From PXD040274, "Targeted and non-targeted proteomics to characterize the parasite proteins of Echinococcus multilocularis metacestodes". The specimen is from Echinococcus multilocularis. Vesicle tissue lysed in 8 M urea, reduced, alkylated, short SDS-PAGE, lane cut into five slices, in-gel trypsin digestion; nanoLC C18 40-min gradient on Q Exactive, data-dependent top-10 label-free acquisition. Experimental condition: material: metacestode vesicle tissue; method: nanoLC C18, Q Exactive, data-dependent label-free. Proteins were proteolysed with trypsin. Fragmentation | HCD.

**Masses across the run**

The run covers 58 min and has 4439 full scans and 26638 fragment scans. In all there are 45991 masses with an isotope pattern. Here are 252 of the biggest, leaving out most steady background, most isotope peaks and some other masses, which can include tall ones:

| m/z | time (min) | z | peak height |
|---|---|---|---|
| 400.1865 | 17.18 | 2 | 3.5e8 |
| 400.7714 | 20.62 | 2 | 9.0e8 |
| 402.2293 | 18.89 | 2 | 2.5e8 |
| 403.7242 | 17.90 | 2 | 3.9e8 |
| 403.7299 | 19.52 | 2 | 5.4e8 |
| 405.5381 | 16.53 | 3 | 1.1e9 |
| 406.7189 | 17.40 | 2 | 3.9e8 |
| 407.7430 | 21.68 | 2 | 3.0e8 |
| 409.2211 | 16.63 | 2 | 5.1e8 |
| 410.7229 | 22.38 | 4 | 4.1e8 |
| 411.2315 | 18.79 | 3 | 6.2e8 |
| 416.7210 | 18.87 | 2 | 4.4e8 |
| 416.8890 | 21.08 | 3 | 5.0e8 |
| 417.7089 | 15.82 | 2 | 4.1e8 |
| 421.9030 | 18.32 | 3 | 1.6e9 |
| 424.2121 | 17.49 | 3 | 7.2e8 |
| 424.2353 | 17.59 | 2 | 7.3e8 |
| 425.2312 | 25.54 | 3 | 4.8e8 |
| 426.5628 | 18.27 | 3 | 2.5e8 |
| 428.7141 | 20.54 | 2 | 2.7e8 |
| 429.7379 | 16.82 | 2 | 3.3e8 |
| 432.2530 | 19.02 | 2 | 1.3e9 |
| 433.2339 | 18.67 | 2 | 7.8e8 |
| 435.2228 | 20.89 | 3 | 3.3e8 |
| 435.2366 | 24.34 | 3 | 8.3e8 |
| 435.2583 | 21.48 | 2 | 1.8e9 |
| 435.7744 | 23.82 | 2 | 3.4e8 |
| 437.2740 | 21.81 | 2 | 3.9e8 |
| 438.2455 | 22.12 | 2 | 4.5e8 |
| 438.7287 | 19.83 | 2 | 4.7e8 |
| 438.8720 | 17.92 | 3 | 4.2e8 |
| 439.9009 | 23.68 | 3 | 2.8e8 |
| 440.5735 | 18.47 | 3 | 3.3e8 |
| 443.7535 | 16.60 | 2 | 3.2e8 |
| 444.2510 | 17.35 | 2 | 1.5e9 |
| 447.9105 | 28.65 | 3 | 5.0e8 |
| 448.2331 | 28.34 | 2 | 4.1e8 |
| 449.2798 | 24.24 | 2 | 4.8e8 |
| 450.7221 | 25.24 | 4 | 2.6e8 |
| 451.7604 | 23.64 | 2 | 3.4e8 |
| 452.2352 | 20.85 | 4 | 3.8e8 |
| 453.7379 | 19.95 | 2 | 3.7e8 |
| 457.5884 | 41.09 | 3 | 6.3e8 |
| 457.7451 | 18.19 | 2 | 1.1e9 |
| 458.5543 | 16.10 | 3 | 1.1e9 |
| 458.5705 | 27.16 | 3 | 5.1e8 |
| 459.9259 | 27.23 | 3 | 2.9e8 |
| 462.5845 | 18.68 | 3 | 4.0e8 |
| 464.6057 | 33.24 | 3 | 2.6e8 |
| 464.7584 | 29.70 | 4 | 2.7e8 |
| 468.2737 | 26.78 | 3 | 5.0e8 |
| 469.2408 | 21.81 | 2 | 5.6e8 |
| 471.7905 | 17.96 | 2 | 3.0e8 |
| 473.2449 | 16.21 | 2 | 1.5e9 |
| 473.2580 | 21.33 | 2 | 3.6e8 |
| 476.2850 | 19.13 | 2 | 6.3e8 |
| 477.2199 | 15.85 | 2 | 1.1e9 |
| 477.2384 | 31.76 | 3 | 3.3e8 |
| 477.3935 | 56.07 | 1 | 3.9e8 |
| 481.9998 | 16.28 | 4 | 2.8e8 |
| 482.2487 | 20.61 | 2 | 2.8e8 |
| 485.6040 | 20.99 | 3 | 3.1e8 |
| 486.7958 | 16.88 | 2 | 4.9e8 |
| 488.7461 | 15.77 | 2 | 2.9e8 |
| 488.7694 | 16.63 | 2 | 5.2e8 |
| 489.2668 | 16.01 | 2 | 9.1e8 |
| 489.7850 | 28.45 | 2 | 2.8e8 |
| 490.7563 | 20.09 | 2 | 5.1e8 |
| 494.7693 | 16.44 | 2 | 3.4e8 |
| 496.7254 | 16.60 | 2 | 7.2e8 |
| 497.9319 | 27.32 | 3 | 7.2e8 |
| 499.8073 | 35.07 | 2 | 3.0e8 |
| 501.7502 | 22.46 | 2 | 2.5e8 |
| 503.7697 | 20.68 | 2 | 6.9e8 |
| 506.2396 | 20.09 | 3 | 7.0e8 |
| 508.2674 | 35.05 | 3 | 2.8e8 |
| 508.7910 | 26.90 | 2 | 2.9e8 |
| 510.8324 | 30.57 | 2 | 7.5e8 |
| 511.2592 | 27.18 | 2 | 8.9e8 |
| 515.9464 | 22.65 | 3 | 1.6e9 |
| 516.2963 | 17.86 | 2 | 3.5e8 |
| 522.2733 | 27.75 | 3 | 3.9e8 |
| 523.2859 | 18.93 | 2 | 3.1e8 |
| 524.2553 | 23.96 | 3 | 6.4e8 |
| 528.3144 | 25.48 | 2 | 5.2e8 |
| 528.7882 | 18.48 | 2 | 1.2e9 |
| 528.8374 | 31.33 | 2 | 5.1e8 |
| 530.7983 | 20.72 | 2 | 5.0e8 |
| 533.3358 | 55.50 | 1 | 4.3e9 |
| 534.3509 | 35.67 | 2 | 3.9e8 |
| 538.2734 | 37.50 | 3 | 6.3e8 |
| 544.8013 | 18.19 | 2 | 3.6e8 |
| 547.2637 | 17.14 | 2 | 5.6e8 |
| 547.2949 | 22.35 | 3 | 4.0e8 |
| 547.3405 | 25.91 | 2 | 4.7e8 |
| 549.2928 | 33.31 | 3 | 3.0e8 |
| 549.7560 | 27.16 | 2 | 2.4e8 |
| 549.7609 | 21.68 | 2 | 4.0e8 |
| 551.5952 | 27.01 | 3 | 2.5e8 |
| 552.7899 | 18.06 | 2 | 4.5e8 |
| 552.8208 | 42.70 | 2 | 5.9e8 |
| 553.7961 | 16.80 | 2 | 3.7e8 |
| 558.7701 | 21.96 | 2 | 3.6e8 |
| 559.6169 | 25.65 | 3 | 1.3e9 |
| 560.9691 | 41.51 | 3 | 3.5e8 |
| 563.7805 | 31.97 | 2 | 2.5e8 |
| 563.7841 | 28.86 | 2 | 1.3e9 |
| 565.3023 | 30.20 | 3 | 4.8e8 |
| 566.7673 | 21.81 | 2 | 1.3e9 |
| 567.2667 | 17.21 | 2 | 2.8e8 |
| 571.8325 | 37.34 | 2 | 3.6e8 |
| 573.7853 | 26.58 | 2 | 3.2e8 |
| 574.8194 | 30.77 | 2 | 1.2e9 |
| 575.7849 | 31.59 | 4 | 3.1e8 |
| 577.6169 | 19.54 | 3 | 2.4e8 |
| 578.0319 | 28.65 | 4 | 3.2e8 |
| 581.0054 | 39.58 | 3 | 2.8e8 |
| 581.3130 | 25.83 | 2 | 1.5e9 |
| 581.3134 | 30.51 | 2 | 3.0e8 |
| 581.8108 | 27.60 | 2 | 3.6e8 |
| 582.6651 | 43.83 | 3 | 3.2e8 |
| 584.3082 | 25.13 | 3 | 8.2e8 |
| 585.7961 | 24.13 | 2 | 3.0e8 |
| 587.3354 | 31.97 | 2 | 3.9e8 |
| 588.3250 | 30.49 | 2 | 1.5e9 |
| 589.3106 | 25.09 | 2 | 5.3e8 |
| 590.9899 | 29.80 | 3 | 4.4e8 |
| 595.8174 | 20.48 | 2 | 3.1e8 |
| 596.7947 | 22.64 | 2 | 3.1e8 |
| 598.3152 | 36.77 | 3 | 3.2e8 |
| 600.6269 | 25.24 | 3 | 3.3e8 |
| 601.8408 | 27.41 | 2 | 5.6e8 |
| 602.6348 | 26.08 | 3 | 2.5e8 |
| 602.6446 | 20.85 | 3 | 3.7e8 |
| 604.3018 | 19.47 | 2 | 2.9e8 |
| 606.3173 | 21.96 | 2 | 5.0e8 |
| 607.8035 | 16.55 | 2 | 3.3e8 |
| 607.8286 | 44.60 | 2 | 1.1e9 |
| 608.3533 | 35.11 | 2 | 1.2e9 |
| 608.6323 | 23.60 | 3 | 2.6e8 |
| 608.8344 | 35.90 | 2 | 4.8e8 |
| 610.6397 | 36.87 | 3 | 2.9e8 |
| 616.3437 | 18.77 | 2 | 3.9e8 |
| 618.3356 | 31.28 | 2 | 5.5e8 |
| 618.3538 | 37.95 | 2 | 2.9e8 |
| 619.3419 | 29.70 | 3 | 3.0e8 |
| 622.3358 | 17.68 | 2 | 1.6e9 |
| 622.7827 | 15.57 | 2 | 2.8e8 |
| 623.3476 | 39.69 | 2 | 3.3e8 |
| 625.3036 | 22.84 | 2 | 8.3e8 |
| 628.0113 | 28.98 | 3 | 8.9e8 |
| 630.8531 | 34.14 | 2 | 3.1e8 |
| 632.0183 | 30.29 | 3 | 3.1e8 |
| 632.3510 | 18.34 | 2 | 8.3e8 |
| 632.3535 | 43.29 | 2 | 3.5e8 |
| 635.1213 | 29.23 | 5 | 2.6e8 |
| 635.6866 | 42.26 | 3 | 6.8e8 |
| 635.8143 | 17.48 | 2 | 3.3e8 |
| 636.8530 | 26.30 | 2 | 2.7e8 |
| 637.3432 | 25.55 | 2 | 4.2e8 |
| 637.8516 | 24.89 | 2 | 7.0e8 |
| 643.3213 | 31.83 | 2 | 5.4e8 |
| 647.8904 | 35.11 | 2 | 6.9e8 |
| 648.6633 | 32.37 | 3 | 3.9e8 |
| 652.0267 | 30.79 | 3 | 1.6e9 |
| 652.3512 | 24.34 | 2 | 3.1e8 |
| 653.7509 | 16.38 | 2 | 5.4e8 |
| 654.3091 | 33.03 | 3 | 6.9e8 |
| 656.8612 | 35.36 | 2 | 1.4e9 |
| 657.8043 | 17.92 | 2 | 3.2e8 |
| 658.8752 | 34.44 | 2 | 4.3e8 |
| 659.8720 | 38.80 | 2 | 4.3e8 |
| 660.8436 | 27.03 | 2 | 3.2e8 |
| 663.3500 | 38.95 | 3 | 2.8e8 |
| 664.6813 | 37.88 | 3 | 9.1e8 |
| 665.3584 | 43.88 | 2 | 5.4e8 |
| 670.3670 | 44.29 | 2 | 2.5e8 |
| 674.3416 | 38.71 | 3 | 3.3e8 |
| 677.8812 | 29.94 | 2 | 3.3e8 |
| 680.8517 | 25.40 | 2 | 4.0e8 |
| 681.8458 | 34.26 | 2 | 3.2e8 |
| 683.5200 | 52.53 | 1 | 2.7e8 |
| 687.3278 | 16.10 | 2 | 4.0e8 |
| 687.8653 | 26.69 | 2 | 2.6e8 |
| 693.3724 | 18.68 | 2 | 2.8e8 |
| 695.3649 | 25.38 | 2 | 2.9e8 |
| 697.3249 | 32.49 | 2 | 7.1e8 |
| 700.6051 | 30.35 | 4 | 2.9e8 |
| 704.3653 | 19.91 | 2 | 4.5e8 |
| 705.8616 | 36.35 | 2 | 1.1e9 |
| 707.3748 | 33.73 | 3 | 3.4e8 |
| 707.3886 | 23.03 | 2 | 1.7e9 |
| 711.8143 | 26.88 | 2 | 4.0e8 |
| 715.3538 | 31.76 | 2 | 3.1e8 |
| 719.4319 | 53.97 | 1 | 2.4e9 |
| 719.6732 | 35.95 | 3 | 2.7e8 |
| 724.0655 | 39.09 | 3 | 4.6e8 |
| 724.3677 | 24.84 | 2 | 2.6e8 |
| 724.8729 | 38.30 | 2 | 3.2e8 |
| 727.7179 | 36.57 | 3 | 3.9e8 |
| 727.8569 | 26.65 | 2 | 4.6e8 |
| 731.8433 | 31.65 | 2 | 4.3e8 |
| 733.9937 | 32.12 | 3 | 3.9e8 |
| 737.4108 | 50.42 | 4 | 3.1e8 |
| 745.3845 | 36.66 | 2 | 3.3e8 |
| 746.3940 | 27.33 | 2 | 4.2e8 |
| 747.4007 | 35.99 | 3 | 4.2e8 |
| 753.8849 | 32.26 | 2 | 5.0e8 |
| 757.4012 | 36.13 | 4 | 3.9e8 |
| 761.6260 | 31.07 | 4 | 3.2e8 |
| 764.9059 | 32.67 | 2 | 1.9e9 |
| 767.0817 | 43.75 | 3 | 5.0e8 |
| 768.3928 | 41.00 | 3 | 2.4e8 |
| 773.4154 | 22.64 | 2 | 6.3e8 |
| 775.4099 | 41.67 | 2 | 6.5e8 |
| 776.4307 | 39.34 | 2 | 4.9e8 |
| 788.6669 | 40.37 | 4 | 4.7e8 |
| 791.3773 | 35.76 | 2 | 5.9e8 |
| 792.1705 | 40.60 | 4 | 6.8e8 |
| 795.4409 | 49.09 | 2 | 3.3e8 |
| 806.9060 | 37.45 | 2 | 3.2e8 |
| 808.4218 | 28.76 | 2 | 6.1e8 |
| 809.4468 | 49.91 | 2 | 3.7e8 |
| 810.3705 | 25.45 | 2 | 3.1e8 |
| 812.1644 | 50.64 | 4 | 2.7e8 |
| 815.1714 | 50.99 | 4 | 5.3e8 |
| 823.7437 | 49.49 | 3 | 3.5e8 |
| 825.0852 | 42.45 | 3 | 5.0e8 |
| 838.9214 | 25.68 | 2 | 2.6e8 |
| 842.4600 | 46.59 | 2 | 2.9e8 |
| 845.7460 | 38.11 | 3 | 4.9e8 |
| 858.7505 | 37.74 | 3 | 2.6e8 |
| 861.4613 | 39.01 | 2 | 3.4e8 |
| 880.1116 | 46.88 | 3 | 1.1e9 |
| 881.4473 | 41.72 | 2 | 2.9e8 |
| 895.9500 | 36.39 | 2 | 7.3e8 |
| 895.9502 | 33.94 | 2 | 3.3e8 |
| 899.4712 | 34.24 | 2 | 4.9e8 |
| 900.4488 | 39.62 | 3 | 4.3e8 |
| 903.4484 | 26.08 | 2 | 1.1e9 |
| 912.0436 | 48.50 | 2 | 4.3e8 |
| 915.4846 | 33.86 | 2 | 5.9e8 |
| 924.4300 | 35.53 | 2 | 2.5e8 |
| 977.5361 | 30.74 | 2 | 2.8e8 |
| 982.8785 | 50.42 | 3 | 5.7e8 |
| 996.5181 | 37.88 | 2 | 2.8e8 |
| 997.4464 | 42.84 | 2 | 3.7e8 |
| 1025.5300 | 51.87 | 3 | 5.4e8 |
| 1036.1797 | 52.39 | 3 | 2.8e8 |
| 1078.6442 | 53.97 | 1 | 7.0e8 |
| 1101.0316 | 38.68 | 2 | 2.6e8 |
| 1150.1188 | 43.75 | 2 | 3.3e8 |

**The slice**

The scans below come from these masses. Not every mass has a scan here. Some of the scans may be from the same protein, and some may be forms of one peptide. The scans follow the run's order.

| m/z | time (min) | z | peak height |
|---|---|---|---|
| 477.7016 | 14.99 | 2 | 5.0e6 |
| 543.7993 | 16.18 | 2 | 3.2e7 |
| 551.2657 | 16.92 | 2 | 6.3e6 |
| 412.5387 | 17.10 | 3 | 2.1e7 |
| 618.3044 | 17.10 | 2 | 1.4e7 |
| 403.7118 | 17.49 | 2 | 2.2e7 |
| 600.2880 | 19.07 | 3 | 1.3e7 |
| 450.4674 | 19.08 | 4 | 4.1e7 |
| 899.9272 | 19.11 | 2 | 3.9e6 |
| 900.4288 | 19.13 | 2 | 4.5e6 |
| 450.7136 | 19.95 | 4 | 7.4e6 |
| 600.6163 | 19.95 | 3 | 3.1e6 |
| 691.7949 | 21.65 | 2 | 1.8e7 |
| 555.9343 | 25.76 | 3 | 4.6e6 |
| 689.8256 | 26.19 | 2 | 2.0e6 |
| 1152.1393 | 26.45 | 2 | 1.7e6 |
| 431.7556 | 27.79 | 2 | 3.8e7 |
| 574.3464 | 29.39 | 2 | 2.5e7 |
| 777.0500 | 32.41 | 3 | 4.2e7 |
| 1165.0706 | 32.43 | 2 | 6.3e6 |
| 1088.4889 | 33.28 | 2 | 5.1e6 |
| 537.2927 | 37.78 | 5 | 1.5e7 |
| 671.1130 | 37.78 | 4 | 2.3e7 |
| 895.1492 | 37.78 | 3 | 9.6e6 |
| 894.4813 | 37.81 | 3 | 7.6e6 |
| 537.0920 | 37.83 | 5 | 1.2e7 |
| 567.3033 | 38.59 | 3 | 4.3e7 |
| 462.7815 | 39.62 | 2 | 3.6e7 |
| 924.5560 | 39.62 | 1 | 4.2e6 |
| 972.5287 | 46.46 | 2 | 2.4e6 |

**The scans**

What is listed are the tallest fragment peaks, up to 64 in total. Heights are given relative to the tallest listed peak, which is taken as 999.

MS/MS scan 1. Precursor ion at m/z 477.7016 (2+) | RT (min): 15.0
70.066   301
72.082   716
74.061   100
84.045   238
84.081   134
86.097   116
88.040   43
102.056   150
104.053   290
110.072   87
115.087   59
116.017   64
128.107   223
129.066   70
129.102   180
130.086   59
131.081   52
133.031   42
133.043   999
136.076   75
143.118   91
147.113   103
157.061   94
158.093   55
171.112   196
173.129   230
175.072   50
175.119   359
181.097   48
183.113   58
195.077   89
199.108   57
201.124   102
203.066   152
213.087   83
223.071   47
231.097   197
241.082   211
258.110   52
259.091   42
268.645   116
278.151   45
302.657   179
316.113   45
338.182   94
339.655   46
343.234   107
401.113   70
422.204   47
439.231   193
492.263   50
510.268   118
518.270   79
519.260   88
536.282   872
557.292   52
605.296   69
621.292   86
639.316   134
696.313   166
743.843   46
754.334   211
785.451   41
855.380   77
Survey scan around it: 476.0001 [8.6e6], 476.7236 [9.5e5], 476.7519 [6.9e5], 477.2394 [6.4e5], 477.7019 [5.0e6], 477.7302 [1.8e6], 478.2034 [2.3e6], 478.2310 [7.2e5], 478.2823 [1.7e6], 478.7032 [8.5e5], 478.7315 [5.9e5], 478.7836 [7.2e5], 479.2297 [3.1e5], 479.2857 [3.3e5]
Annotated peaks: y1+ 175.119 | y2+ 338.182 | y3+ 439.231 | y4+ 536.282 | y4++ 268.645 | y5+ 696.313 | b2+ 259.091 | y1-NH3+ 158.093 | y3-NH3+ 422.204 | y4-H2O+ 518.270 | y4-NH3+ 519.260 | y5-H2O++ 339.655 | b2-H2O+ 241.082 | b3-H2O+ 401.113 | a1+ 102.056 | a2+ 231.097 | imm(P) 70.066 | imm(T) 74.061 | imm(E-H2O) 84.045 | imm(C(cam)) 133.043 | imm(Y) 136.076
Potential peptides:
1. EEC(+57.02)PTYR [near certain]
Protein: Protein disulfide-isomerase (EmuJ_000094600, A0A087VY02)

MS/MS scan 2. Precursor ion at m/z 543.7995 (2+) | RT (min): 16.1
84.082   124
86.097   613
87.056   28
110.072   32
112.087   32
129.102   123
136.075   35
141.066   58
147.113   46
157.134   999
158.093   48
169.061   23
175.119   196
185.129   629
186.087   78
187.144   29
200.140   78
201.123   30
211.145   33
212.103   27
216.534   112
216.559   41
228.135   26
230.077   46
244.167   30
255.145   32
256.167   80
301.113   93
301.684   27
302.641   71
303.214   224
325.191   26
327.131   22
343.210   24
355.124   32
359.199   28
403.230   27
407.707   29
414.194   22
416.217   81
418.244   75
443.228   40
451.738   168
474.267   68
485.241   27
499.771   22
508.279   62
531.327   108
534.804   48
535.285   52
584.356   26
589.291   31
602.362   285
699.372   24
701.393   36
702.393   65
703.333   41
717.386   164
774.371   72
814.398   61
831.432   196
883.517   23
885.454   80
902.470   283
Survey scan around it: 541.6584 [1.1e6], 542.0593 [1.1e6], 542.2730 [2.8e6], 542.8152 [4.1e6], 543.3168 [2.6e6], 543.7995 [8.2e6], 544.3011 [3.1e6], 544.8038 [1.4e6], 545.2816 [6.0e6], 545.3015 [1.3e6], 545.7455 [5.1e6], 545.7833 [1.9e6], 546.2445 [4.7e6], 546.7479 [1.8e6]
Annotated peaks: y1+ 147.113 | y2+ 303.214 | y3+ 418.244 | y4+ 531.327 | y5+ 602.362 | y5++ 301.684 | y6+ 717.386 | y6++ 359.199 | y7+ 831.432 | y7++ 416.217 | y8+ 902.470 | y8++ 451.738 | y9++ 508.279 | b2+ 185.129 | b3+ 256.167 | b5+ 485.241 | y1-H2O+ 129.102 | y5-H2O+ 584.356 | y6-H2O+ 699.372 | y7-NH3+ 814.398 | y7-NH3++ 407.707 | y8-NH3+ 885.454 | y8-NH3++ 443.228 | y9-NH3++ 499.771 | a2+ 157.134 | prec-H2O++ 534.804 | prec-NH3++ 535.285 | internal-AN-CO 158.093 | internal-AN 186.087 | internal-ND 230.077 | internal-AND 301.113 | imm(K-NH3) 84.082 | imm(L/I) 86.097 | imm(N) 87.056 | imm(R-NH3) 112.087
Potential peptides:
1. ALANDAIDRK [near certain]
Protein: Protein disulfide-isomerase (EmuJ_000094600, A0A087VY02)

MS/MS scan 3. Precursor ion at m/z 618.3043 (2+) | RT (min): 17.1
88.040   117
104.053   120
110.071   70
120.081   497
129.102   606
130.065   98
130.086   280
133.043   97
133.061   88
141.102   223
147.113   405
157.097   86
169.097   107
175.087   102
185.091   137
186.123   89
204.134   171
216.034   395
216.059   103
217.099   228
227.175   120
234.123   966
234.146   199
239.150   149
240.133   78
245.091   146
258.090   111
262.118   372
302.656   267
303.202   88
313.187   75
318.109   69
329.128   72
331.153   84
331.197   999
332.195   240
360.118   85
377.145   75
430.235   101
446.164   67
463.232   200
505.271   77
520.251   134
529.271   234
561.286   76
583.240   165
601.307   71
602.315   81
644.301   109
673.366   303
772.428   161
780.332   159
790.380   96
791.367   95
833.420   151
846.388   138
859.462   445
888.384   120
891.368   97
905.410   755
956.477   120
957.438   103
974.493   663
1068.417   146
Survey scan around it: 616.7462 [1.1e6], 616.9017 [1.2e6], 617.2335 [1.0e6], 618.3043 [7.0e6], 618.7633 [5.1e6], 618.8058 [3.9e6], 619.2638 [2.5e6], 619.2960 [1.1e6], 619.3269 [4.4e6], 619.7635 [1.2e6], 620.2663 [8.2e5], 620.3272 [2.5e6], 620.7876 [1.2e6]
Annotated peaks: y1+ 147.113 | y2+ 234.146 | y3+ 331.197 | y5+ 602.315 | y6+ 673.366 | y7+ 772.428 | y8+ 859.462 | y8++ 430.235 | y9+ 974.493 | y10++ 561.286 | b2+ 262.118 | b3+ 377.145 | b7+ 790.380 | b8+ 905.410 | y1-H2O+ 129.102 | y1-NH3+ 130.086 | y3-H2O+ 313.187 | y9-H2O+ 956.477 | b2-NH3+ 245.091 | b3-NH3+ 360.118 | b4-H2O+ 446.164 | b8-NH3+ 888.384 | a2+ 234.123 | internal-PS-CO 157.097 | internal-PS 185.091 | imm(D) 88.040 | imm(F) 120.081
Potential peptides:
1. NFDSVARDPSK [near certain]
Protein: Protein disulfide-isomerase (EmuJ_000094600, A0A087VY02)
Further peaks fit a co-eluting peptide: APC(+57.02)QGEMC(+57.02)VGK, 2+, precursor 618.76. Ions: b2+ 169.097 | y2+ 204.134 | y3+ 303.202 | b3+ 329.128 | y4+ 463.232 | y7+ 780.332

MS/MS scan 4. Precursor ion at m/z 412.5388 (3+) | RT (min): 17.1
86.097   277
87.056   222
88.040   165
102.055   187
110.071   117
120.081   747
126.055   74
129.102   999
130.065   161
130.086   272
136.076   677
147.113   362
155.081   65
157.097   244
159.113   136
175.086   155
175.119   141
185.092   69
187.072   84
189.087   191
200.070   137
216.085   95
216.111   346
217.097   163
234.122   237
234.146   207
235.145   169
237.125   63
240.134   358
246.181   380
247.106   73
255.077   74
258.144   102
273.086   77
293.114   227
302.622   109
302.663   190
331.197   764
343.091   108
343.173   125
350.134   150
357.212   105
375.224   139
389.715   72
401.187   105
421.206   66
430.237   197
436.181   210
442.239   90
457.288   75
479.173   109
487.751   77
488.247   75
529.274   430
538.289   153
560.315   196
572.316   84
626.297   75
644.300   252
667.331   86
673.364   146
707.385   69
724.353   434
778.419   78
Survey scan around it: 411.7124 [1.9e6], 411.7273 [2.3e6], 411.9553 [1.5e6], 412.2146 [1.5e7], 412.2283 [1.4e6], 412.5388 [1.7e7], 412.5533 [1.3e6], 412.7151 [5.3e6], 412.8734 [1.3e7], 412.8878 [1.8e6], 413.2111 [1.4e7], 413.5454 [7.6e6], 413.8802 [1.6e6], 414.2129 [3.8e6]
Same neutral mass as scan 3, at another charge and at about the same time. Recurring here: that scan's y1+, y2+, y3+, y6+ and y8++.
Annotated peaks: y1+ 147.113 | y2+ 234.146 | y3+ 331.197 | y6+ 673.364 | y8++ 430.237 | y9++ 487.751 | y1-H2O+ 129.102 | y1-NH3+ 130.086 | y3-H2O++ 157.097 | a1+ 87.056 | a2+ 234.122 | internal-SVA-H2O 240.134 | internal-SVA 258.144 | internal-ARD 343.173 | internal-FDS 350.134 | internal-VARD 442.239 | imm(D) 88.040 | imm(F) 120.081
Potential peptides:
1. NFDSVARDPSK [near certain]
Protein: Protein disulfide-isomerase (EmuJ_000094600, A0A087VY02)

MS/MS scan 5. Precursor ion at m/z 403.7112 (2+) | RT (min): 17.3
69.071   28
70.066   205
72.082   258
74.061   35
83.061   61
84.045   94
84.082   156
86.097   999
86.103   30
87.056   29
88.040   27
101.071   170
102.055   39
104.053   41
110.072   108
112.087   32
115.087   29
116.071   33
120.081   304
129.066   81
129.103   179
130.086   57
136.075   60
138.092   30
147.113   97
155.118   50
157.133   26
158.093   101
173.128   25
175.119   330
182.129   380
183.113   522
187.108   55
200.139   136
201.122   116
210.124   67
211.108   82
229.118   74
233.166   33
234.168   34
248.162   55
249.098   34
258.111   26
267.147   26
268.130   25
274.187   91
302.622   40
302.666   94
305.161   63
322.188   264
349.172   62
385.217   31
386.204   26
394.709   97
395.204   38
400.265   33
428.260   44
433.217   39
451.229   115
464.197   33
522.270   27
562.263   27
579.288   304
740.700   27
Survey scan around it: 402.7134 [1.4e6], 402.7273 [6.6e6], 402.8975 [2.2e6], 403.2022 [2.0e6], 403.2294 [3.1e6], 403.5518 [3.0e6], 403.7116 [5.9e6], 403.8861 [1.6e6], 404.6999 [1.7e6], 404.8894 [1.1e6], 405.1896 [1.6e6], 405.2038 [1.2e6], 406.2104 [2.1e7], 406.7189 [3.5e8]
Annotated peaks: y1+ 175.119 | y2+ 322.188 | y3+ 451.229 | y4+ 522.270 | y5+ 579.288 | y1-NH3+ 158.093 | y2-NH3+ 305.161 | y3-H2O+ 433.217 | y5-NH3+ 562.263 | b2-H2O+ 210.124 | b2-NH3+ 211.108 | b3-H2O+ 267.147 | b3-NH3+ 268.130 | a1+ 101.071 | a2+ 200.139 | prec-H2O++ 394.709 | internal-GAE 258.111 | imm(V) 72.082 | imm(E-H2O) 84.045 | imm(E) 102.055 | imm(R-NH3) 112.087 | imm(F) 120.081
Potential peptides:
1. QVGAEFR [near certain]
Protein: Protein disulfide-isomerase (EmuJ_000094600, A0A087VY02)

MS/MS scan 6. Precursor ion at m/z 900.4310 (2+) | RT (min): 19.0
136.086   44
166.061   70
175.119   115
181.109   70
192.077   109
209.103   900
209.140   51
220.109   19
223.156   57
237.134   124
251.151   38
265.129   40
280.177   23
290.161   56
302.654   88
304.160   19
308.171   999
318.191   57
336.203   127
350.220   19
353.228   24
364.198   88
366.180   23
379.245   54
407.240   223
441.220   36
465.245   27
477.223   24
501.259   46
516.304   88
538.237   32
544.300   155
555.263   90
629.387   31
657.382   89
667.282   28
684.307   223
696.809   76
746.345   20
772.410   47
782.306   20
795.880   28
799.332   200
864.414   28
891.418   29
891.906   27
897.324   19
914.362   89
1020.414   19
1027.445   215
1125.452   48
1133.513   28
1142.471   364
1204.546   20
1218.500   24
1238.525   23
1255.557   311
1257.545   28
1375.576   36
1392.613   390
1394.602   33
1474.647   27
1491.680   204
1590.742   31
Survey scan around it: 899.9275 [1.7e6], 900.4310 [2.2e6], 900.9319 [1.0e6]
Annotated peaks: y1+ 175.119 | y2+ 304.160 | y3+ 441.220 | y4+ 555.263 | y5+ 684.307 | y6+ 799.332 | y7+ 914.362 | y8+ 1027.445 | y9+ 1142.471 | y10+ 1255.557 | y11+ 1392.613 | y11++ 696.809 | y12+ 1491.680 | y12++ 746.345 | y13+ 1590.742 | y13++ 795.880 | y14++ 864.414 | b2+ 209.103 | b3+ 308.171 | b4+ 407.240 | b5+ 544.300 | b6+ 657.382 | b7+ 772.410 | y4-NH3+ 538.237 | y5-NH3+ 667.282 | y6-NH3+ 782.306 | y9-NH3+ 1125.452 | y10-NH3+ 1238.525 | y11-NH3+ 1375.576 | y12-NH3+ 1474.647 | b3-H2O+ 290.161 | a2+ 181.109 | a3+ 280.177 | a4+ 379.245 | a5+ 516.304 | a6+ 629.387 | prec-NH3++ 891.418 | internal-HV-CO 209.140 | internal-HI-CO 223.156 | internal-HV 237.134 | internal-HI 251.151 | internal-HVV 336.203 | internal-VHI 350.220 | internal-HID 366.180 | internal-VHID 465.245
Potential peptides:
1. AHVVHIDIDDENHER via the M+1 peak [near certain]
Protein: Protein disulfide-isomerase (EmuJ_000094600, A0A087VY02)

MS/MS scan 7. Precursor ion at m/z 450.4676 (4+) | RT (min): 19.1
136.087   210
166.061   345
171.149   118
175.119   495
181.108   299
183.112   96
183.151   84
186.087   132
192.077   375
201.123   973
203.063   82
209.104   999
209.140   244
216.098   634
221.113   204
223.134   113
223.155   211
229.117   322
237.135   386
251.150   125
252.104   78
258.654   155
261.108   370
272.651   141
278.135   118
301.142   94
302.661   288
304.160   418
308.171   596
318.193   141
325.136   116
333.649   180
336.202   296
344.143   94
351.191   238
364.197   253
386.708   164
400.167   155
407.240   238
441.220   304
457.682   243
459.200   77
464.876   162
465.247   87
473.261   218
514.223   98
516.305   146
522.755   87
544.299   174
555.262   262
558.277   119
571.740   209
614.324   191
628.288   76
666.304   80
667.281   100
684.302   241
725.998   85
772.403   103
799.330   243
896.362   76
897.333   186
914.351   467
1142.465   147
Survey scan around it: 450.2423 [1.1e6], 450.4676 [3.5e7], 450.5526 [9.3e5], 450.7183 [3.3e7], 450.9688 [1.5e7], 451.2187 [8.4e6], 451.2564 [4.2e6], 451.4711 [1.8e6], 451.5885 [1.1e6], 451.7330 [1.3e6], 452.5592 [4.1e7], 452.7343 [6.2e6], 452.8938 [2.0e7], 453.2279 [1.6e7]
Annotated peaks: y1+ 175.119 | y2+ 304.160 | y3+ 441.220 | y3++ 221.113 | y4+ 555.262 | y4++ 278.135 | y5+ 684.302 | y6+ 799.330 | y6++ 400.167 | y7+ 914.351 | y7++ 457.682 | y8++ 514.223 | y9+ 1142.465 | y9++ 571.740 | y10++ 628.288 | y11+++ 464.876 | b2+ 209.104 | b3+ 308.171 | b4+ 407.240 | b5+ 544.299 | b5++ 272.651 | b7+ 772.403 | b7++ 386.708 | b10++ 558.277 | y5-H2O+ 666.304 | y5-NH3+ 667.281 | y5-H2O++ 333.649 | y7-H2O+ 896.362 | y7-NH3+ 897.333 | a2+ 181.108 | a5+ 516.305 | internal-ID-CO 201.123 | internal-HV-CO 209.140 | internal-HI-CO 223.155 | internal-ID 229.117 | internal-HV 237.135 | internal-HI 251.150 | internal-HVV 336.202 | internal-DID 344.143 | internal-VHID 465.247 | internal-HVVH 473.261
Potential peptides:
1. AHVVHIDIDDENHER [near certain]
Protein: Protein disulfide-isomerase (EmuJ_000094600, A0A087VY02)

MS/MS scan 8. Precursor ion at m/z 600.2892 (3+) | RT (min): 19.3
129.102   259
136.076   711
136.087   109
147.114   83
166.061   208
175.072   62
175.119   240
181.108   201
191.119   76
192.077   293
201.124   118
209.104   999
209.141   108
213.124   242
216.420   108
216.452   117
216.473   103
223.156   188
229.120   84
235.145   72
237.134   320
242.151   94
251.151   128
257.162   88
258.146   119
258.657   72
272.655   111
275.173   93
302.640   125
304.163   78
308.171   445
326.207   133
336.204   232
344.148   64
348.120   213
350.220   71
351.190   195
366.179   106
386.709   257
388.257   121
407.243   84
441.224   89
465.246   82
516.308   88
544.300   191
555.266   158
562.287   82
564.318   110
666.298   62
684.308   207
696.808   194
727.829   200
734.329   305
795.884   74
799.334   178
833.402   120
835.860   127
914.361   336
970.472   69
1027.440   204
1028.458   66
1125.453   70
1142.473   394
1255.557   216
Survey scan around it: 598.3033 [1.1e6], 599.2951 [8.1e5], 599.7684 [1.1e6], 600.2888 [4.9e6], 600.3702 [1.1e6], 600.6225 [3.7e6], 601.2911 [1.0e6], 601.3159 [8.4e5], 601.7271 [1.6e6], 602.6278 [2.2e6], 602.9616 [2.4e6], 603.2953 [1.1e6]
Same neutral mass as scan 7, in a different charge state and at about the same time. The peaks in common include scan 7's y1+, y2+, y3+, y4+, y5+, y6+, y7+ and y9+.
Annotated peaks: y1+ 175.119 | y2+ 304.163 | y3+ 441.224 | y4+ 555.266 | y5+ 684.308 | y6+ 799.334 | y7+ 914.361 | y8+ 1027.440 | y9+ 1142.473 | y10+ 1255.557 | y11++ 696.808 | y13++ 795.884 | b2+ 209.104 | b3+ 308.171 | b4+ 407.243 | b5+ 544.300 | b5++ 272.655 | b7++ 386.709 | y5-H2O+ 666.298 | y9-NH3+ 1125.453 | a2+ 181.108 | a5+ 516.308 | internal-ID-CO 201.124 | internal-HV-CO 209.141 | internal-HI-CO 223.156 | internal-ID 229.120 | internal-HV 237.134 | internal-HI 251.151 | internal-HVV 336.204 | internal-DID 344.148 | internal-VHI 350.220 | internal-HID 366.179 | internal-VHID 465.246
Potential peptides:
1. AHVVHIDIDDENHER [near certain]
Protein: Protein disulfide-isomerase (EmuJ_000094600, A0A087VY02)

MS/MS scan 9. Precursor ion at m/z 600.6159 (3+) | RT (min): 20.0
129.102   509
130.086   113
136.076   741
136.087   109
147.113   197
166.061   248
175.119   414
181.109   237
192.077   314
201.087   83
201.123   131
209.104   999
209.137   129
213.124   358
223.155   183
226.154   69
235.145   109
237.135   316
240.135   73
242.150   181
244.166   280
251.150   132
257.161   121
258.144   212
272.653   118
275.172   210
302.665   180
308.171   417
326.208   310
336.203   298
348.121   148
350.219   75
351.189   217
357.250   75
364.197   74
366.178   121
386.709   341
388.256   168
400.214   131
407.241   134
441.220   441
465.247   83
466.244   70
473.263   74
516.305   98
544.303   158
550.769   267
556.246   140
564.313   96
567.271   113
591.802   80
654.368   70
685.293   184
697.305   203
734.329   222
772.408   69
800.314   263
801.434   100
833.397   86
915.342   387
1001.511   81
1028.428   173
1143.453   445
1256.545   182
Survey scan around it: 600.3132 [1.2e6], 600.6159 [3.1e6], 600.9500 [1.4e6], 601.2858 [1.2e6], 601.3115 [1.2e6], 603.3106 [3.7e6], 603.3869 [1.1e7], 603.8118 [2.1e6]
Against scan 8, the neutral mass is about 0.98 Da heavier. Shared peaks include that scan's b2+, b3+, b4+, b5+, b5++, b7++, y1+ and y3+. Moved by the same mass: that scan's y4+ to 556.246, y5+ to 685.293, y6+ to 800.314, y7+ to 915.342, y8+ to 1028.428.
Annotated peaks: y1+ 175.119 | y3+ 441.220 | y4+ 556.246 | y5+ 685.293 | y6+ 800.314 | y7+ 915.342 | y8+ 1028.428 | y9+ 1143.453 | y10+ 1256.545 | y11++ 697.305 | b2+ 209.104 | b3+ 308.171 | b4+ 407.241 | b5+ 544.303 | b5++ 272.653 | b7+ 772.408 | b7++ 386.709 | a2+ 181.109 | a5+ 516.305 | internal-HVV 336.203 | internal-VHI 350.219 | internal-HID 366.178 | internal-VHID 465.247 | internal-HVVH 473.263
Potential peptides:
1. AHVVHIDIDDEN(+0.98)HER [near certain]
Protein: Protein disulfide-isomerase (EmuJ_000094600, A0A087VY02)

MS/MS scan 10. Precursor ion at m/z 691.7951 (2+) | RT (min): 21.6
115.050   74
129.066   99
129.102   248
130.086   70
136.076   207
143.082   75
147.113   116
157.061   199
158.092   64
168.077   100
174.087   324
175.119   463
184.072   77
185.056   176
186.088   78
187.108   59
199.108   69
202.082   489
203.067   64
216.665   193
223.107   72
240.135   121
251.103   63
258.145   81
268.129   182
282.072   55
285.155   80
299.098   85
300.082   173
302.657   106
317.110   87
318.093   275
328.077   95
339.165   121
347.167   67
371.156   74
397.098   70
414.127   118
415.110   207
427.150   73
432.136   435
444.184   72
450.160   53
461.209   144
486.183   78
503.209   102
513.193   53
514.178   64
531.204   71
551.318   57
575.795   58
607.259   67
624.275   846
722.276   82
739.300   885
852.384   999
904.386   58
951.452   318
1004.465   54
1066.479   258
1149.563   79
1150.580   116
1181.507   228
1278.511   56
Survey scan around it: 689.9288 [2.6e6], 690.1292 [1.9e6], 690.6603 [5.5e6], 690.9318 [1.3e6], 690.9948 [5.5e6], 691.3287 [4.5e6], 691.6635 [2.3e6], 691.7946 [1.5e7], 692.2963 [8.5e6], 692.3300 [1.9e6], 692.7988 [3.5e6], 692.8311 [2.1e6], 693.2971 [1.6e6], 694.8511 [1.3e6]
Annotated peaks: y1+ 175.119 | y3+ 347.167 | y4+ 461.209 | y5+ 624.275 | y6+ 739.300 | y7+ 852.384 | y8+ 951.452 | y9+ 1066.479 | y10+ 1181.507 | b2+ 202.082 | b3+ 317.110 | b4+ 432.136 | b5+ 531.204 | y1-NH3+ 158.092 | y4-NH3+ 444.184 | y6-NH3+ 722.276 | b2-H2O+ 184.072 | b2-NH3+ 185.056 | b3-H2O+ 299.098 | b3-NH3+ 300.082 | b4-H2O+ 414.127 | b4-NH3+ 415.110 | b5-H2O+ 513.193 | b5-NH3+ 514.178 | a2+ 174.087 | a5+ 503.209 | internal-SD 203.067 | internal-SDD 318.093 | internal-DYNG 450.160 | imm(Y) 136.076
Potential peptides:
1. NSDDVIDYNGDR [near certain]
Protein: Protein disulfide-isomerase (EmuJ_000094600, A0A087VY02)

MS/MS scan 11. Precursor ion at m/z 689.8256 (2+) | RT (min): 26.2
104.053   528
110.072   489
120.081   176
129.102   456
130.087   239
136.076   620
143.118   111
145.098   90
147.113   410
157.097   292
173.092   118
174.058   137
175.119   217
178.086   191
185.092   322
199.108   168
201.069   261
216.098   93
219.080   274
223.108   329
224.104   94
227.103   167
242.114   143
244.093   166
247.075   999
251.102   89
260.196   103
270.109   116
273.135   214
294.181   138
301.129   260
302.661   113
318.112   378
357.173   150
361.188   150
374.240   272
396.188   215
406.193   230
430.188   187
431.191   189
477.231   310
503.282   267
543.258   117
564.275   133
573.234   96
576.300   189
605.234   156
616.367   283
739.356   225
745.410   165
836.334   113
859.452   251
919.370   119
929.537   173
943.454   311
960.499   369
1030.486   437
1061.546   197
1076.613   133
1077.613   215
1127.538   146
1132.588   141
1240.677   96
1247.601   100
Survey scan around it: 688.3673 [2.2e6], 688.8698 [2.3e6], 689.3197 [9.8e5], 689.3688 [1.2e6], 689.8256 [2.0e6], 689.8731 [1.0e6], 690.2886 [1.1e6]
Annotated peaks: y1+ 147.113 | y2+ 260.196 | y3+ 374.240 | y4+ 503.282 | y5+ 616.367 | y6+ 745.410 | y7+ 859.452 | y8+ 960.499 | y9+ 1061.546 | y10+ 1132.588 | y11+ 1247.601 | b2+ 247.075 | b3+ 318.112 | y1-H2O+ 129.102 | y1-NH3+ 130.087 | a2+ 219.080 | imm(M) 104.053
Potential peptides:
1. MDATTNELENIK [very likely]
Protein: Protein disulfide-isomerase (EmuJ_000094600, A0A087VY02)

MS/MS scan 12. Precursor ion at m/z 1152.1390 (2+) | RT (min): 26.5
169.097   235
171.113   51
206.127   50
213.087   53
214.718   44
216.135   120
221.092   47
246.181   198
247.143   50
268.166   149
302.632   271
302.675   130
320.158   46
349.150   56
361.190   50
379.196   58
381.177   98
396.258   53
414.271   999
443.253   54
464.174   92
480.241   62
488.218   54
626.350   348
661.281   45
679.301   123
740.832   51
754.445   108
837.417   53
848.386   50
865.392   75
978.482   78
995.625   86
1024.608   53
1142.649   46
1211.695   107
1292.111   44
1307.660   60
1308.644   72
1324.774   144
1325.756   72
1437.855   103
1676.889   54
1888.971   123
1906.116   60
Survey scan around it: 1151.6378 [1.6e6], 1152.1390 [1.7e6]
Annotated peaks: nothing assigned
Potential peptides: unknown

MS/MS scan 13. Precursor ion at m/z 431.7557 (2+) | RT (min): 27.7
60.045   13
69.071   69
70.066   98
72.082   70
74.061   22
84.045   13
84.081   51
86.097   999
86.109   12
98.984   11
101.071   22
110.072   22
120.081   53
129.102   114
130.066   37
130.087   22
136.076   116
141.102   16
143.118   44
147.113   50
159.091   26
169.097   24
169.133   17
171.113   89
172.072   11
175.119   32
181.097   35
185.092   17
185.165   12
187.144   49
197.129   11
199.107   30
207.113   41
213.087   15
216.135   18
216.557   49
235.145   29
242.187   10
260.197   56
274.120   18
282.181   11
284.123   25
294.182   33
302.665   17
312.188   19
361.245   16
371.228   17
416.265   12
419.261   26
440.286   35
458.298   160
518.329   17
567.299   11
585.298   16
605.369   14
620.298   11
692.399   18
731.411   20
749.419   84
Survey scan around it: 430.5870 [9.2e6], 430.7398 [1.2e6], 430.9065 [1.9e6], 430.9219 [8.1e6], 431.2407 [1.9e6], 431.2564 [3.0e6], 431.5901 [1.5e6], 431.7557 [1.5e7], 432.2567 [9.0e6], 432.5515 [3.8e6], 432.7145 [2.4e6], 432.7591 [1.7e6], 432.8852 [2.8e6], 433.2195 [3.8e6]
Annotated peaks: y1+ 147.113 | y2+ 260.197 | y3+ 361.245 | y4+ 458.298 | y5+ 605.369 | y6+ 692.399 | y7+ 749.419 | b2+ 171.113 | y1-H2O+ 129.102 | y1-NH3+ 130.087 | y2-H2O+ 242.187 | y4-H2O+ 440.286 | y5-H2O++ 294.182 | y7-H2O+ 731.411 | b6-H2O+ 585.298 | a2+ 143.118 | internal-PT-H2O 181.097 | internal-PT 199.107 | imm(S) 60.045 | imm(P) 70.066 | imm(T) 74.061 | imm(K-NH3) 84.081 | imm(L/I) 86.097 | imm(F) 120.081
Potential peptides:
1. IGSFPTLK [near certain]
Protein: Protein disulfide-isomerase (EmuJ_000094600, A0A087VY02)

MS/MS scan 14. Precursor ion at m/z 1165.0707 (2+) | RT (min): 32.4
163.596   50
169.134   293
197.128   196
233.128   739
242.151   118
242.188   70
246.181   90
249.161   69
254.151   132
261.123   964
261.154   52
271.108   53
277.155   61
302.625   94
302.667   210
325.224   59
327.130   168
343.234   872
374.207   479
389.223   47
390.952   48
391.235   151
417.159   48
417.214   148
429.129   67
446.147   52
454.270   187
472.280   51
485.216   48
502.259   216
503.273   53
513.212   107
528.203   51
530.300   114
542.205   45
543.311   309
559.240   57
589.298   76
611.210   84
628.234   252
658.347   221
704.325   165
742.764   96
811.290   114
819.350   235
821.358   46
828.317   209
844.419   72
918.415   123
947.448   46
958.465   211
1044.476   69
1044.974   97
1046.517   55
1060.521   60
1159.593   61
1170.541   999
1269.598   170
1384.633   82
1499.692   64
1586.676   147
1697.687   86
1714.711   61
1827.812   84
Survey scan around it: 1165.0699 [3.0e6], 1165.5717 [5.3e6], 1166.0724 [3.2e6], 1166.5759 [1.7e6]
Annotated peaks: y2+ 246.181 | y3+ 343.234 | y4+ 472.280 | y5+ 543.311 | y6+ 658.347 | y7+ 844.419 | y8+ 958.465 | y10+ 1170.541 | y11+ 1269.598 | y12+ 1384.633 | y13+ 1499.692 | y14+ 1586.676 | y16+ 1827.812 | y18++ 1044.476 | b2+ 242.188 | b9+ 1060.521 | b10+ 1159.593 | y3-H2O+ 325.224 | y4-H2O+ 454.270 | internal-PDN 327.130 | internal-PYL 374.207 | internal-SDDV 417.159 | internal-PDNW 513.212 | internal-PYLQS 589.298 | internal-PDNWD 628.234 | internal-PYLQSD 704.325 | y18++ iso1 1044.974
Potential peptides:
1. IKPYLQSDDVPDNWDAEPVK [near certain]
Protein: Protein disulfide-isomerase (EmuJ_000094600, A0A087VY02)

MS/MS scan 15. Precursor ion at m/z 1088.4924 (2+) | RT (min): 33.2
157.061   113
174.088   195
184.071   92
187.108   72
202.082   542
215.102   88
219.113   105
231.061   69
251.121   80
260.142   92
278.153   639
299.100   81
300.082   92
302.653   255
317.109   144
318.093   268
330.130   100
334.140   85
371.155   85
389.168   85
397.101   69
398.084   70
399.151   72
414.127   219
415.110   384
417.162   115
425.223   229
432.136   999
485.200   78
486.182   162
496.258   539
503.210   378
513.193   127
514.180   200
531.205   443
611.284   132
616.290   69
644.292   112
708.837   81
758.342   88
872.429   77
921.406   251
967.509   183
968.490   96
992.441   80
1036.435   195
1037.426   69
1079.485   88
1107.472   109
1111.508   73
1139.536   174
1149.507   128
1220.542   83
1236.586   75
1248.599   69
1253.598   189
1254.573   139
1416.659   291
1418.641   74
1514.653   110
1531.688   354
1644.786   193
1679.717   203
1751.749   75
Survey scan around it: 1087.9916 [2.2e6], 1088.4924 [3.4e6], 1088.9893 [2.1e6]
Annotated peaks: y2+ 278.153 | y3+ 425.223 | y4+ 496.258 | y5+ 611.284 | y8+ 967.509 | y11+ 1253.598 | y12+ 1416.659 | y12++ 708.837 | y13+ 1531.688 | y14+ 1644.786 | y15++ 872.429 | b2+ 202.082 | b3+ 317.109 | b4+ 432.136 | b5+ 531.205 | b6+ 644.292 | b9+ 1036.435 | b15+ 1679.717 | y2-H2O+ 260.142 | y13-NH3+ 1514.653 | b2-H2O+ 184.071 | b3-H2O+ 299.100 | b3-NH3+ 300.082 | b4-H2O+ 414.127 | b4-NH3+ 415.110 | b5-H2O+ 513.193 | b5-NH3+ 514.180 | a2+ 174.088 | a5+ 503.210 | prec-NH3++ 1079.485 | internal-DV-CO 187.108 | internal-DV 215.102 | internal-AF 219.113 | internal-DD 231.061 | internal-SDD 318.093 | internal-DDV 330.130 | internal-DAF 334.140 | internal-SDDV 417.162
Potential peptides:
1. NSDDVIDYNGDRTVDAFMK via the M+1 peak [near certain]
Protein: Protein disulfide-isomerase (EmuJ_000094600, A0A087VY02)

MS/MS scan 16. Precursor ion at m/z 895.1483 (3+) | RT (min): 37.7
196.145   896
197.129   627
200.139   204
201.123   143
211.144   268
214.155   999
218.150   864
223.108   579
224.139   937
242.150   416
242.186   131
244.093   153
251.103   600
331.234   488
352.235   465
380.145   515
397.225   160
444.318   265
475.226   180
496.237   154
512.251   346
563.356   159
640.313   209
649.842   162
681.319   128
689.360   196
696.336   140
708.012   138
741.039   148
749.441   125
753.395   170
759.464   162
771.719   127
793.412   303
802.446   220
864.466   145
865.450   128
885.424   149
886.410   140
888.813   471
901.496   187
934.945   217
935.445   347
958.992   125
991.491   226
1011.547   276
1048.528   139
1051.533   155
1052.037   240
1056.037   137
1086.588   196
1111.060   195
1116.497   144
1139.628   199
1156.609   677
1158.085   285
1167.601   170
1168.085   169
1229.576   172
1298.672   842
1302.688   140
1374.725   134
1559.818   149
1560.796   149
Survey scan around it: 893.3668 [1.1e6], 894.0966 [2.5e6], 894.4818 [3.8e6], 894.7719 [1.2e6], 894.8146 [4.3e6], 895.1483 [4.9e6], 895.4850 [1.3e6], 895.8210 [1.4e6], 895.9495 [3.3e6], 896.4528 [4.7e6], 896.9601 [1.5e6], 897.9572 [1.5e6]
Annotated peaks: y2+ 218.150 | y3+ 331.234 | y4+ 444.318 | y7+ 759.464 | y9+ 1011.547 | y14+ 1559.818 | y18++ 1051.533 | y20++ 1156.609 | b2+ 242.150 | y2-H2O+ 200.139 | y2-NH3+ 201.123 | b2-H2O+ 224.139 | b3-H2O+ 352.235 | b5-NH3+ 563.356 | b6-NH3+ 749.441 | b7-NH3+ 864.466 | b19-NH3++ 1111.060 | b20-NH3++ 1167.601 | a2+ 214.155 | prec-NH3+++ 888.813 | internal-PL 211.144 | internal-LK 242.186 | internal-DQ 244.093 | internal-PLW 397.225 | internal-PLWD 512.251 | internal-PLWDQ 640.313 | internal-PLWDQL 753.395 | y18++ iso1 1052.037
Potential peptides:
1. QLKPLWDQLGEAYKDHSEVIIAK via the M+2 peak [near certain]
Protein: Protein disulfide-isomerase (EmuJ_000094600, A0A087VY02)

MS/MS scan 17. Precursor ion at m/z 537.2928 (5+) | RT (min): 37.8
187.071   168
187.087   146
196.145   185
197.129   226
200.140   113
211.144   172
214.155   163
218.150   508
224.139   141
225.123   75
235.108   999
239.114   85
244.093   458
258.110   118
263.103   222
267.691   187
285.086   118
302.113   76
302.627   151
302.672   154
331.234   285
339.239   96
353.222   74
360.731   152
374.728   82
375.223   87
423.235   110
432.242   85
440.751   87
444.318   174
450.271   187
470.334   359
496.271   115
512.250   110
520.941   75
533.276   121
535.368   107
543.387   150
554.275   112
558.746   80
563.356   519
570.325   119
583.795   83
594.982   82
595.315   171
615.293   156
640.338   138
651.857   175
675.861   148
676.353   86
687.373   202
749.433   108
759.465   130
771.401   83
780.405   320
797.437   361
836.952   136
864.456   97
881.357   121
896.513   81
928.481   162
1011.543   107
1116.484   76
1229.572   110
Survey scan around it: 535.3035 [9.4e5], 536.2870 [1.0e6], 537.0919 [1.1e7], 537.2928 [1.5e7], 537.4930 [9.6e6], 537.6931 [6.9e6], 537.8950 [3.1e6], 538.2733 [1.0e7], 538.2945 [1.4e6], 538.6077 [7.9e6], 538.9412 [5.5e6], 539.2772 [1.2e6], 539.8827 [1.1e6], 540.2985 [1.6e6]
Annotated peaks: y2+ 218.150 | y3+ 331.234 | y4+ 444.318 | y5+ 543.387 | y7+ 759.465 | y8+ 896.513 | y9+ 1011.543 | y10++ 570.325 | y11++ 651.857 | y12++ 687.373 | y14++ 780.405 | y15++ 836.952 | y20+++ 771.401 | y2-H2O+ 200.140 | b2-H2O+ 224.139 | b2-NH3+ 225.123 | b3-NH3+ 353.222 | b4-NH3+ 450.271 | b5-NH3+ 563.356 | b6-NH3+ 749.433 | b6-H2O++ 374.728 | b6-NH3++ 375.223 | b7-NH3+ 864.456 | b7-H2O++ 432.242 | b8-H2O++ 496.271 | a2+ 214.155 | internal-GEA 258.110 | internal-LKP 339.239 | internal-PLWD 512.250
Potential peptides:
1. QLKPLWDQLGEAYKDHSEVIIAK via the M+1 peak [near certain]
Protein: Protein disulfide-isomerase (EmuJ_000094600, A0A087VY02)

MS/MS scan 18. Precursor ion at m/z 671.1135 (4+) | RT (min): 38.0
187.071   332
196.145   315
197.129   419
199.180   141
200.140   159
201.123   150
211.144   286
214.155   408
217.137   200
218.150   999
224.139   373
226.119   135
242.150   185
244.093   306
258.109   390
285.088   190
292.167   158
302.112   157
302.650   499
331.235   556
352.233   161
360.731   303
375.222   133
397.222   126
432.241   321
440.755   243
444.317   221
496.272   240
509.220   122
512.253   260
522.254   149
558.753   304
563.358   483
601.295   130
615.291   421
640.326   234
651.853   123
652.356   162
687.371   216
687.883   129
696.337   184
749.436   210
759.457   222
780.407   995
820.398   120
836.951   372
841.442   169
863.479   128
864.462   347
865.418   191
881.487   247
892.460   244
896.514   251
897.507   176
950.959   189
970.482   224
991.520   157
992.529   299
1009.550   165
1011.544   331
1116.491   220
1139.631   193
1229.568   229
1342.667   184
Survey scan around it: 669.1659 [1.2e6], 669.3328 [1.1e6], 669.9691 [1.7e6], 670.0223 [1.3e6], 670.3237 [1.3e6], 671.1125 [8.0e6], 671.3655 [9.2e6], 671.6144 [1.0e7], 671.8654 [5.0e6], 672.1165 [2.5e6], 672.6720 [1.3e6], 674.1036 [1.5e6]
Annotated peaks: y2+ 218.150 | y3+ 331.235 | y4+ 444.317 | y7+ 759.457 | y8+ 896.514 | y9+ 1011.544 | y10+ 1139.631 | y11++ 651.853 | y12++ 687.371 | y14++ 780.407 | y15++ 836.951 | b2+ 242.150 | b7+ 881.487 | b8+ 1009.550 | y2-H2O+ 200.140 | y2-NH3+ 201.123 | y16-NH3++ 892.460 | b2-H2O+ 224.139 | b3-H2O+ 352.233 | b5-NH3+ 563.358 | b6-NH3+ 749.436 | b6-NH3++ 375.222 | b7-H2O+ 863.479 | b7-NH3+ 864.462 | b7-H2O++ 432.241 | b8-H2O+ 991.520 | b8-NH3+ 992.529 | b8-H2O++ 496.272 | a2+ 214.155 | internal-GE 187.071 | internal-PL 211.144 | internal-DQ 244.093 | internal-GEA 258.109 | internal-YK 292.167 | internal-WD 302.112 | internal-PLW 397.222 | internal-PLWD 512.253 | y11++ iso1 652.356
Potential peptides:
1. QLKPLWDQLGEAYKDHSEVIIAK [near certain]
Protein: Protein disulfide-isomerase (EmuJ_000094600, A0A087VY02)

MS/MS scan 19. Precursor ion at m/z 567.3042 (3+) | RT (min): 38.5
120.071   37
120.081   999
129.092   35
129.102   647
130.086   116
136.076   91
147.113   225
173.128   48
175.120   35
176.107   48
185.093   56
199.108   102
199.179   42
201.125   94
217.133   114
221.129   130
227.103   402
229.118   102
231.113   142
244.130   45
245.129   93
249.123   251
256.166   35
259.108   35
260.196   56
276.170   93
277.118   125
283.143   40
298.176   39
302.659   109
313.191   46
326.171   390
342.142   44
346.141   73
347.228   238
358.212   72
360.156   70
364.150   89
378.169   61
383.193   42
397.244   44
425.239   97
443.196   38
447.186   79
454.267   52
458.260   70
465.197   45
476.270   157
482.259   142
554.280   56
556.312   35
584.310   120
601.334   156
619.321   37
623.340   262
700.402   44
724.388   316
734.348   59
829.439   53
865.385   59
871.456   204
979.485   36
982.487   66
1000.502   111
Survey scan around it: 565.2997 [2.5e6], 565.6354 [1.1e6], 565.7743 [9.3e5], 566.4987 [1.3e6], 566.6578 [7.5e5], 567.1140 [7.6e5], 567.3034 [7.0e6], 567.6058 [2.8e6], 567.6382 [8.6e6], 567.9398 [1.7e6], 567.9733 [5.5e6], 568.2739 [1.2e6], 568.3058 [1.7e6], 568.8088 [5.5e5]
Annotated peaks: y1+ 147.113 | y2+ 260.196 | y3+ 347.228 | y4+ 476.270 | y5+ 623.340 | y6+ 724.388 | y7+ 871.456 | y8+ 1000.502 | b2+ 276.170 | b5+ 601.334 | b6+ 700.402 | b7+ 829.439 | y1-H2O+ 129.102 | y1-NH3+ 130.086 | y4-H2O+ 458.260 | y8-H2O+ 982.487 | b5-NH3+ 584.310 | internal-SI-CO 173.128 | internal-PE-CO 199.108 | internal-SI 201.125 | internal-FT-CO 221.129 | internal-PE 227.103 | internal-EV 229.118 | internal-FT-H2O 231.113 | internal-FT 249.123 | internal-EF-H2O 259.108 | internal-EF 277.118 | internal-PEV 326.171 | internal-FES-H2O 346.141 | internal-FES 364.150 | internal-PEVV 425.239 | internal-KPEV 454.267 | internal-TFES 465.197 | internal-PEVVE 554.280 | imm(F) 120.081
Potential peptides:
1. FKPEVVEFTFESIK [near certain]
Protein: Protein disulfide-isomerase (EmuJ_000094600, A0A087VY02)

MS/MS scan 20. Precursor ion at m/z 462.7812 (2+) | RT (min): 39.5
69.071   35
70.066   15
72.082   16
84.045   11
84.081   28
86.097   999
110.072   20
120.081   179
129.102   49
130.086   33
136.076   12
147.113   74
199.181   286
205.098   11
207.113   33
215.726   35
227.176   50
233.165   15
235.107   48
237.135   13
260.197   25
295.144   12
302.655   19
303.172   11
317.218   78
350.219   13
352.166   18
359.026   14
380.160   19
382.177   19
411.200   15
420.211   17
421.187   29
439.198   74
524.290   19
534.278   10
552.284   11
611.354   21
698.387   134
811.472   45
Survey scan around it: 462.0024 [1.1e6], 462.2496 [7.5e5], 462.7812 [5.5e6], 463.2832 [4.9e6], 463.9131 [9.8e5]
Annotated peaks: y1+ 147.113 | y2+ 260.197 | y3+ 317.218 | y5+ 611.354 | y6+ 698.387 | y7+ 811.472 | b2+ 227.176 | y1-H2O+ 129.102 | y1-NH3+ 130.086 | a2+ 199.181 | internal-FG 205.098 | internal-SF-CO 207.113 | internal-SF 235.107 | internal-FF 295.144 | internal-FFG 352.166 | internal-SFF 382.177 | internal-SFFG 439.198 | imm(K-NH3) 84.081 | imm(L/I) 86.097 | imm(F) 120.081
Potential peptides:
1. ILSFFGIK [near certain]
Protein: Protein disulfide-isomerase (EmuJ_000094600, A0A087VY02)

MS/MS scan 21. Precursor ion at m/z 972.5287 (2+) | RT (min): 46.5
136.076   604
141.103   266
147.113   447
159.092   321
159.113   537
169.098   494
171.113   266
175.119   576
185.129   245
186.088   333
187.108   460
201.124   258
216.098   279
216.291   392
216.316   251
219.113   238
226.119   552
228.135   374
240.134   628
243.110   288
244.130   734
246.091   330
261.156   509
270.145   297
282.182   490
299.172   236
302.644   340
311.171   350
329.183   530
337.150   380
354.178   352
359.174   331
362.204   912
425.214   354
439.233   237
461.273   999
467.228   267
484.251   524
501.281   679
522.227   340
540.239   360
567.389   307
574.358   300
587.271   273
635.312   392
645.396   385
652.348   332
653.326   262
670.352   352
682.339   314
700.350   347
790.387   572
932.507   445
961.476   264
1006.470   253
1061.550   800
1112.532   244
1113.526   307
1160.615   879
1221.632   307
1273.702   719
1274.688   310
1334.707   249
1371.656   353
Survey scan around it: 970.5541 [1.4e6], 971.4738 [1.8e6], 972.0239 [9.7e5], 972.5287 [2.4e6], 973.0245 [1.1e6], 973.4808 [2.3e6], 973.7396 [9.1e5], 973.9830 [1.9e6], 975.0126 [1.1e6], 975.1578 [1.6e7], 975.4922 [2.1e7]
Annotated peaks: nothing assigned
Potential peptides: unassigned

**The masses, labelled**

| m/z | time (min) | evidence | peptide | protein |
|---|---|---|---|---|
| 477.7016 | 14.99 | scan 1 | EEC(+57.02)PTYR | Protein disulfide-isomerase (A0A087VY02) |
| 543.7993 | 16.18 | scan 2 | ALANDAIDRK | Protein disulfide-isomerase (A0A087VY02) |
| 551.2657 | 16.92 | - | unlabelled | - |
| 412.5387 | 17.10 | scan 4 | NFDSVARDPSK | Protein disulfide-isomerase (A0A087VY02) |
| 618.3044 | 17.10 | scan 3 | NFDSVARDPSK | Protein disulfide-isomerase (A0A087VY02) |
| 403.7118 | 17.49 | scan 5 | QVGAEFR | Protein disulfide-isomerase (A0A087VY02) |
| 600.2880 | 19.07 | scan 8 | AHVVHIDIDDENHER | Protein disulfide-isomerase (A0A087VY02) |
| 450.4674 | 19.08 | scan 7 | AHVVHIDIDDENHER | Protein disulfide-isomerase (A0A087VY02) |
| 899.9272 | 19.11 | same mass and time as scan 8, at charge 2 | AHVVHIDIDDENHER | Protein disulfide-isomerase (A0A087VY02) |
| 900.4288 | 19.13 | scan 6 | AHVVHIDIDDENHER via the M+1 peak | Protein disulfide-isomerase (A0A087VY02) |
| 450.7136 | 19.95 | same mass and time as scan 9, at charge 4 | AHVVHIDIDDEN(+0.98)HER | Protein disulfide-isomerase (A0A087VY02) |
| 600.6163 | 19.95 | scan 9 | AHVVHIDIDDEN(+0.98)HER | Protein disulfide-isomerase (A0A087VY02) |
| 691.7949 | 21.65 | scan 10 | NSDDVIDYNGDR | Protein disulfide-isomerase (A0A087VY02) |
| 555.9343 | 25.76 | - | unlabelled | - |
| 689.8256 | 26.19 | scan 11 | MDATTNELENIK | Protein disulfide-isomerase (A0A087VY02) |
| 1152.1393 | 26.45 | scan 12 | unlabelled | - |
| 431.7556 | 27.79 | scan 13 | IGSFPTLK | Protein disulfide-isomerase (A0A087VY02) |
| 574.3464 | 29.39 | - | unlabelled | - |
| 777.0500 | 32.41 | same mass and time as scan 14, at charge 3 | IKPYLQSDDVPDNWDAEPVK | Protein disulfide-isomerase (A0A087VY02) |
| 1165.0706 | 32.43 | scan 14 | IKPYLQSDDVPDNWDAEPVK | Protein disulfide-isomerase (A0A087VY02) |
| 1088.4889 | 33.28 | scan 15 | NSDDVIDYNGDRTVDAFMK via the M+1 peak | Protein disulfide-isomerase (A0A087VY02) |
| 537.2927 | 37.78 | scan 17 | QLKPLWDQLGEAYKDHSEVIIAK via the M+1 peak | Protein disulfide-isomerase (A0A087VY02) |
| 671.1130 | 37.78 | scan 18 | QLKPLWDQLGEAYKDHSEVIIAK | Protein disulfide-isomerase (A0A087VY02) |
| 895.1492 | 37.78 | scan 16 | QLKPLWDQLGEAYKDHSEVIIAK via the M+2 peak | Protein disulfide-isomerase (A0A087VY02) |
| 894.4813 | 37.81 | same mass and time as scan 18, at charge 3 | QLKPLWDQLGEAYKDHSEVIIAK | Protein disulfide-isomerase (A0A087VY02) |
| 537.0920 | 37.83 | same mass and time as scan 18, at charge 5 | QLKPLWDQLGEAYKDHSEVIIAK | Protein disulfide-isomerase (A0A087VY02) |
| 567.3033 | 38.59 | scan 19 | FKPEVVEFTFESIK | Protein disulfide-isomerase (A0A087VY02) |
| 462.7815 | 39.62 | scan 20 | ILSFFGIK | Protein disulfide-isomerase (A0A087VY02) |
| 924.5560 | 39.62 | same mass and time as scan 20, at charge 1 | ILSFFGIK | Protein disulfide-isomerase (A0A087VY02) |
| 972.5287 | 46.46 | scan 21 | unlabelled | - |

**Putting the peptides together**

- Scans 1, 2, 3, 4, 5, 6, 7, 8, 9, 10, 11, 13, 14, 15, 16, 17, 18, 19 and 20: 13 peptides of Protein disulfide-isomerase (EmuJ_000094600, A0A087VY02). These scans cover residues 273-279, 282-304, 306-312, 323-366, 372-382, 398-440 and 445-463 of its 530 residues.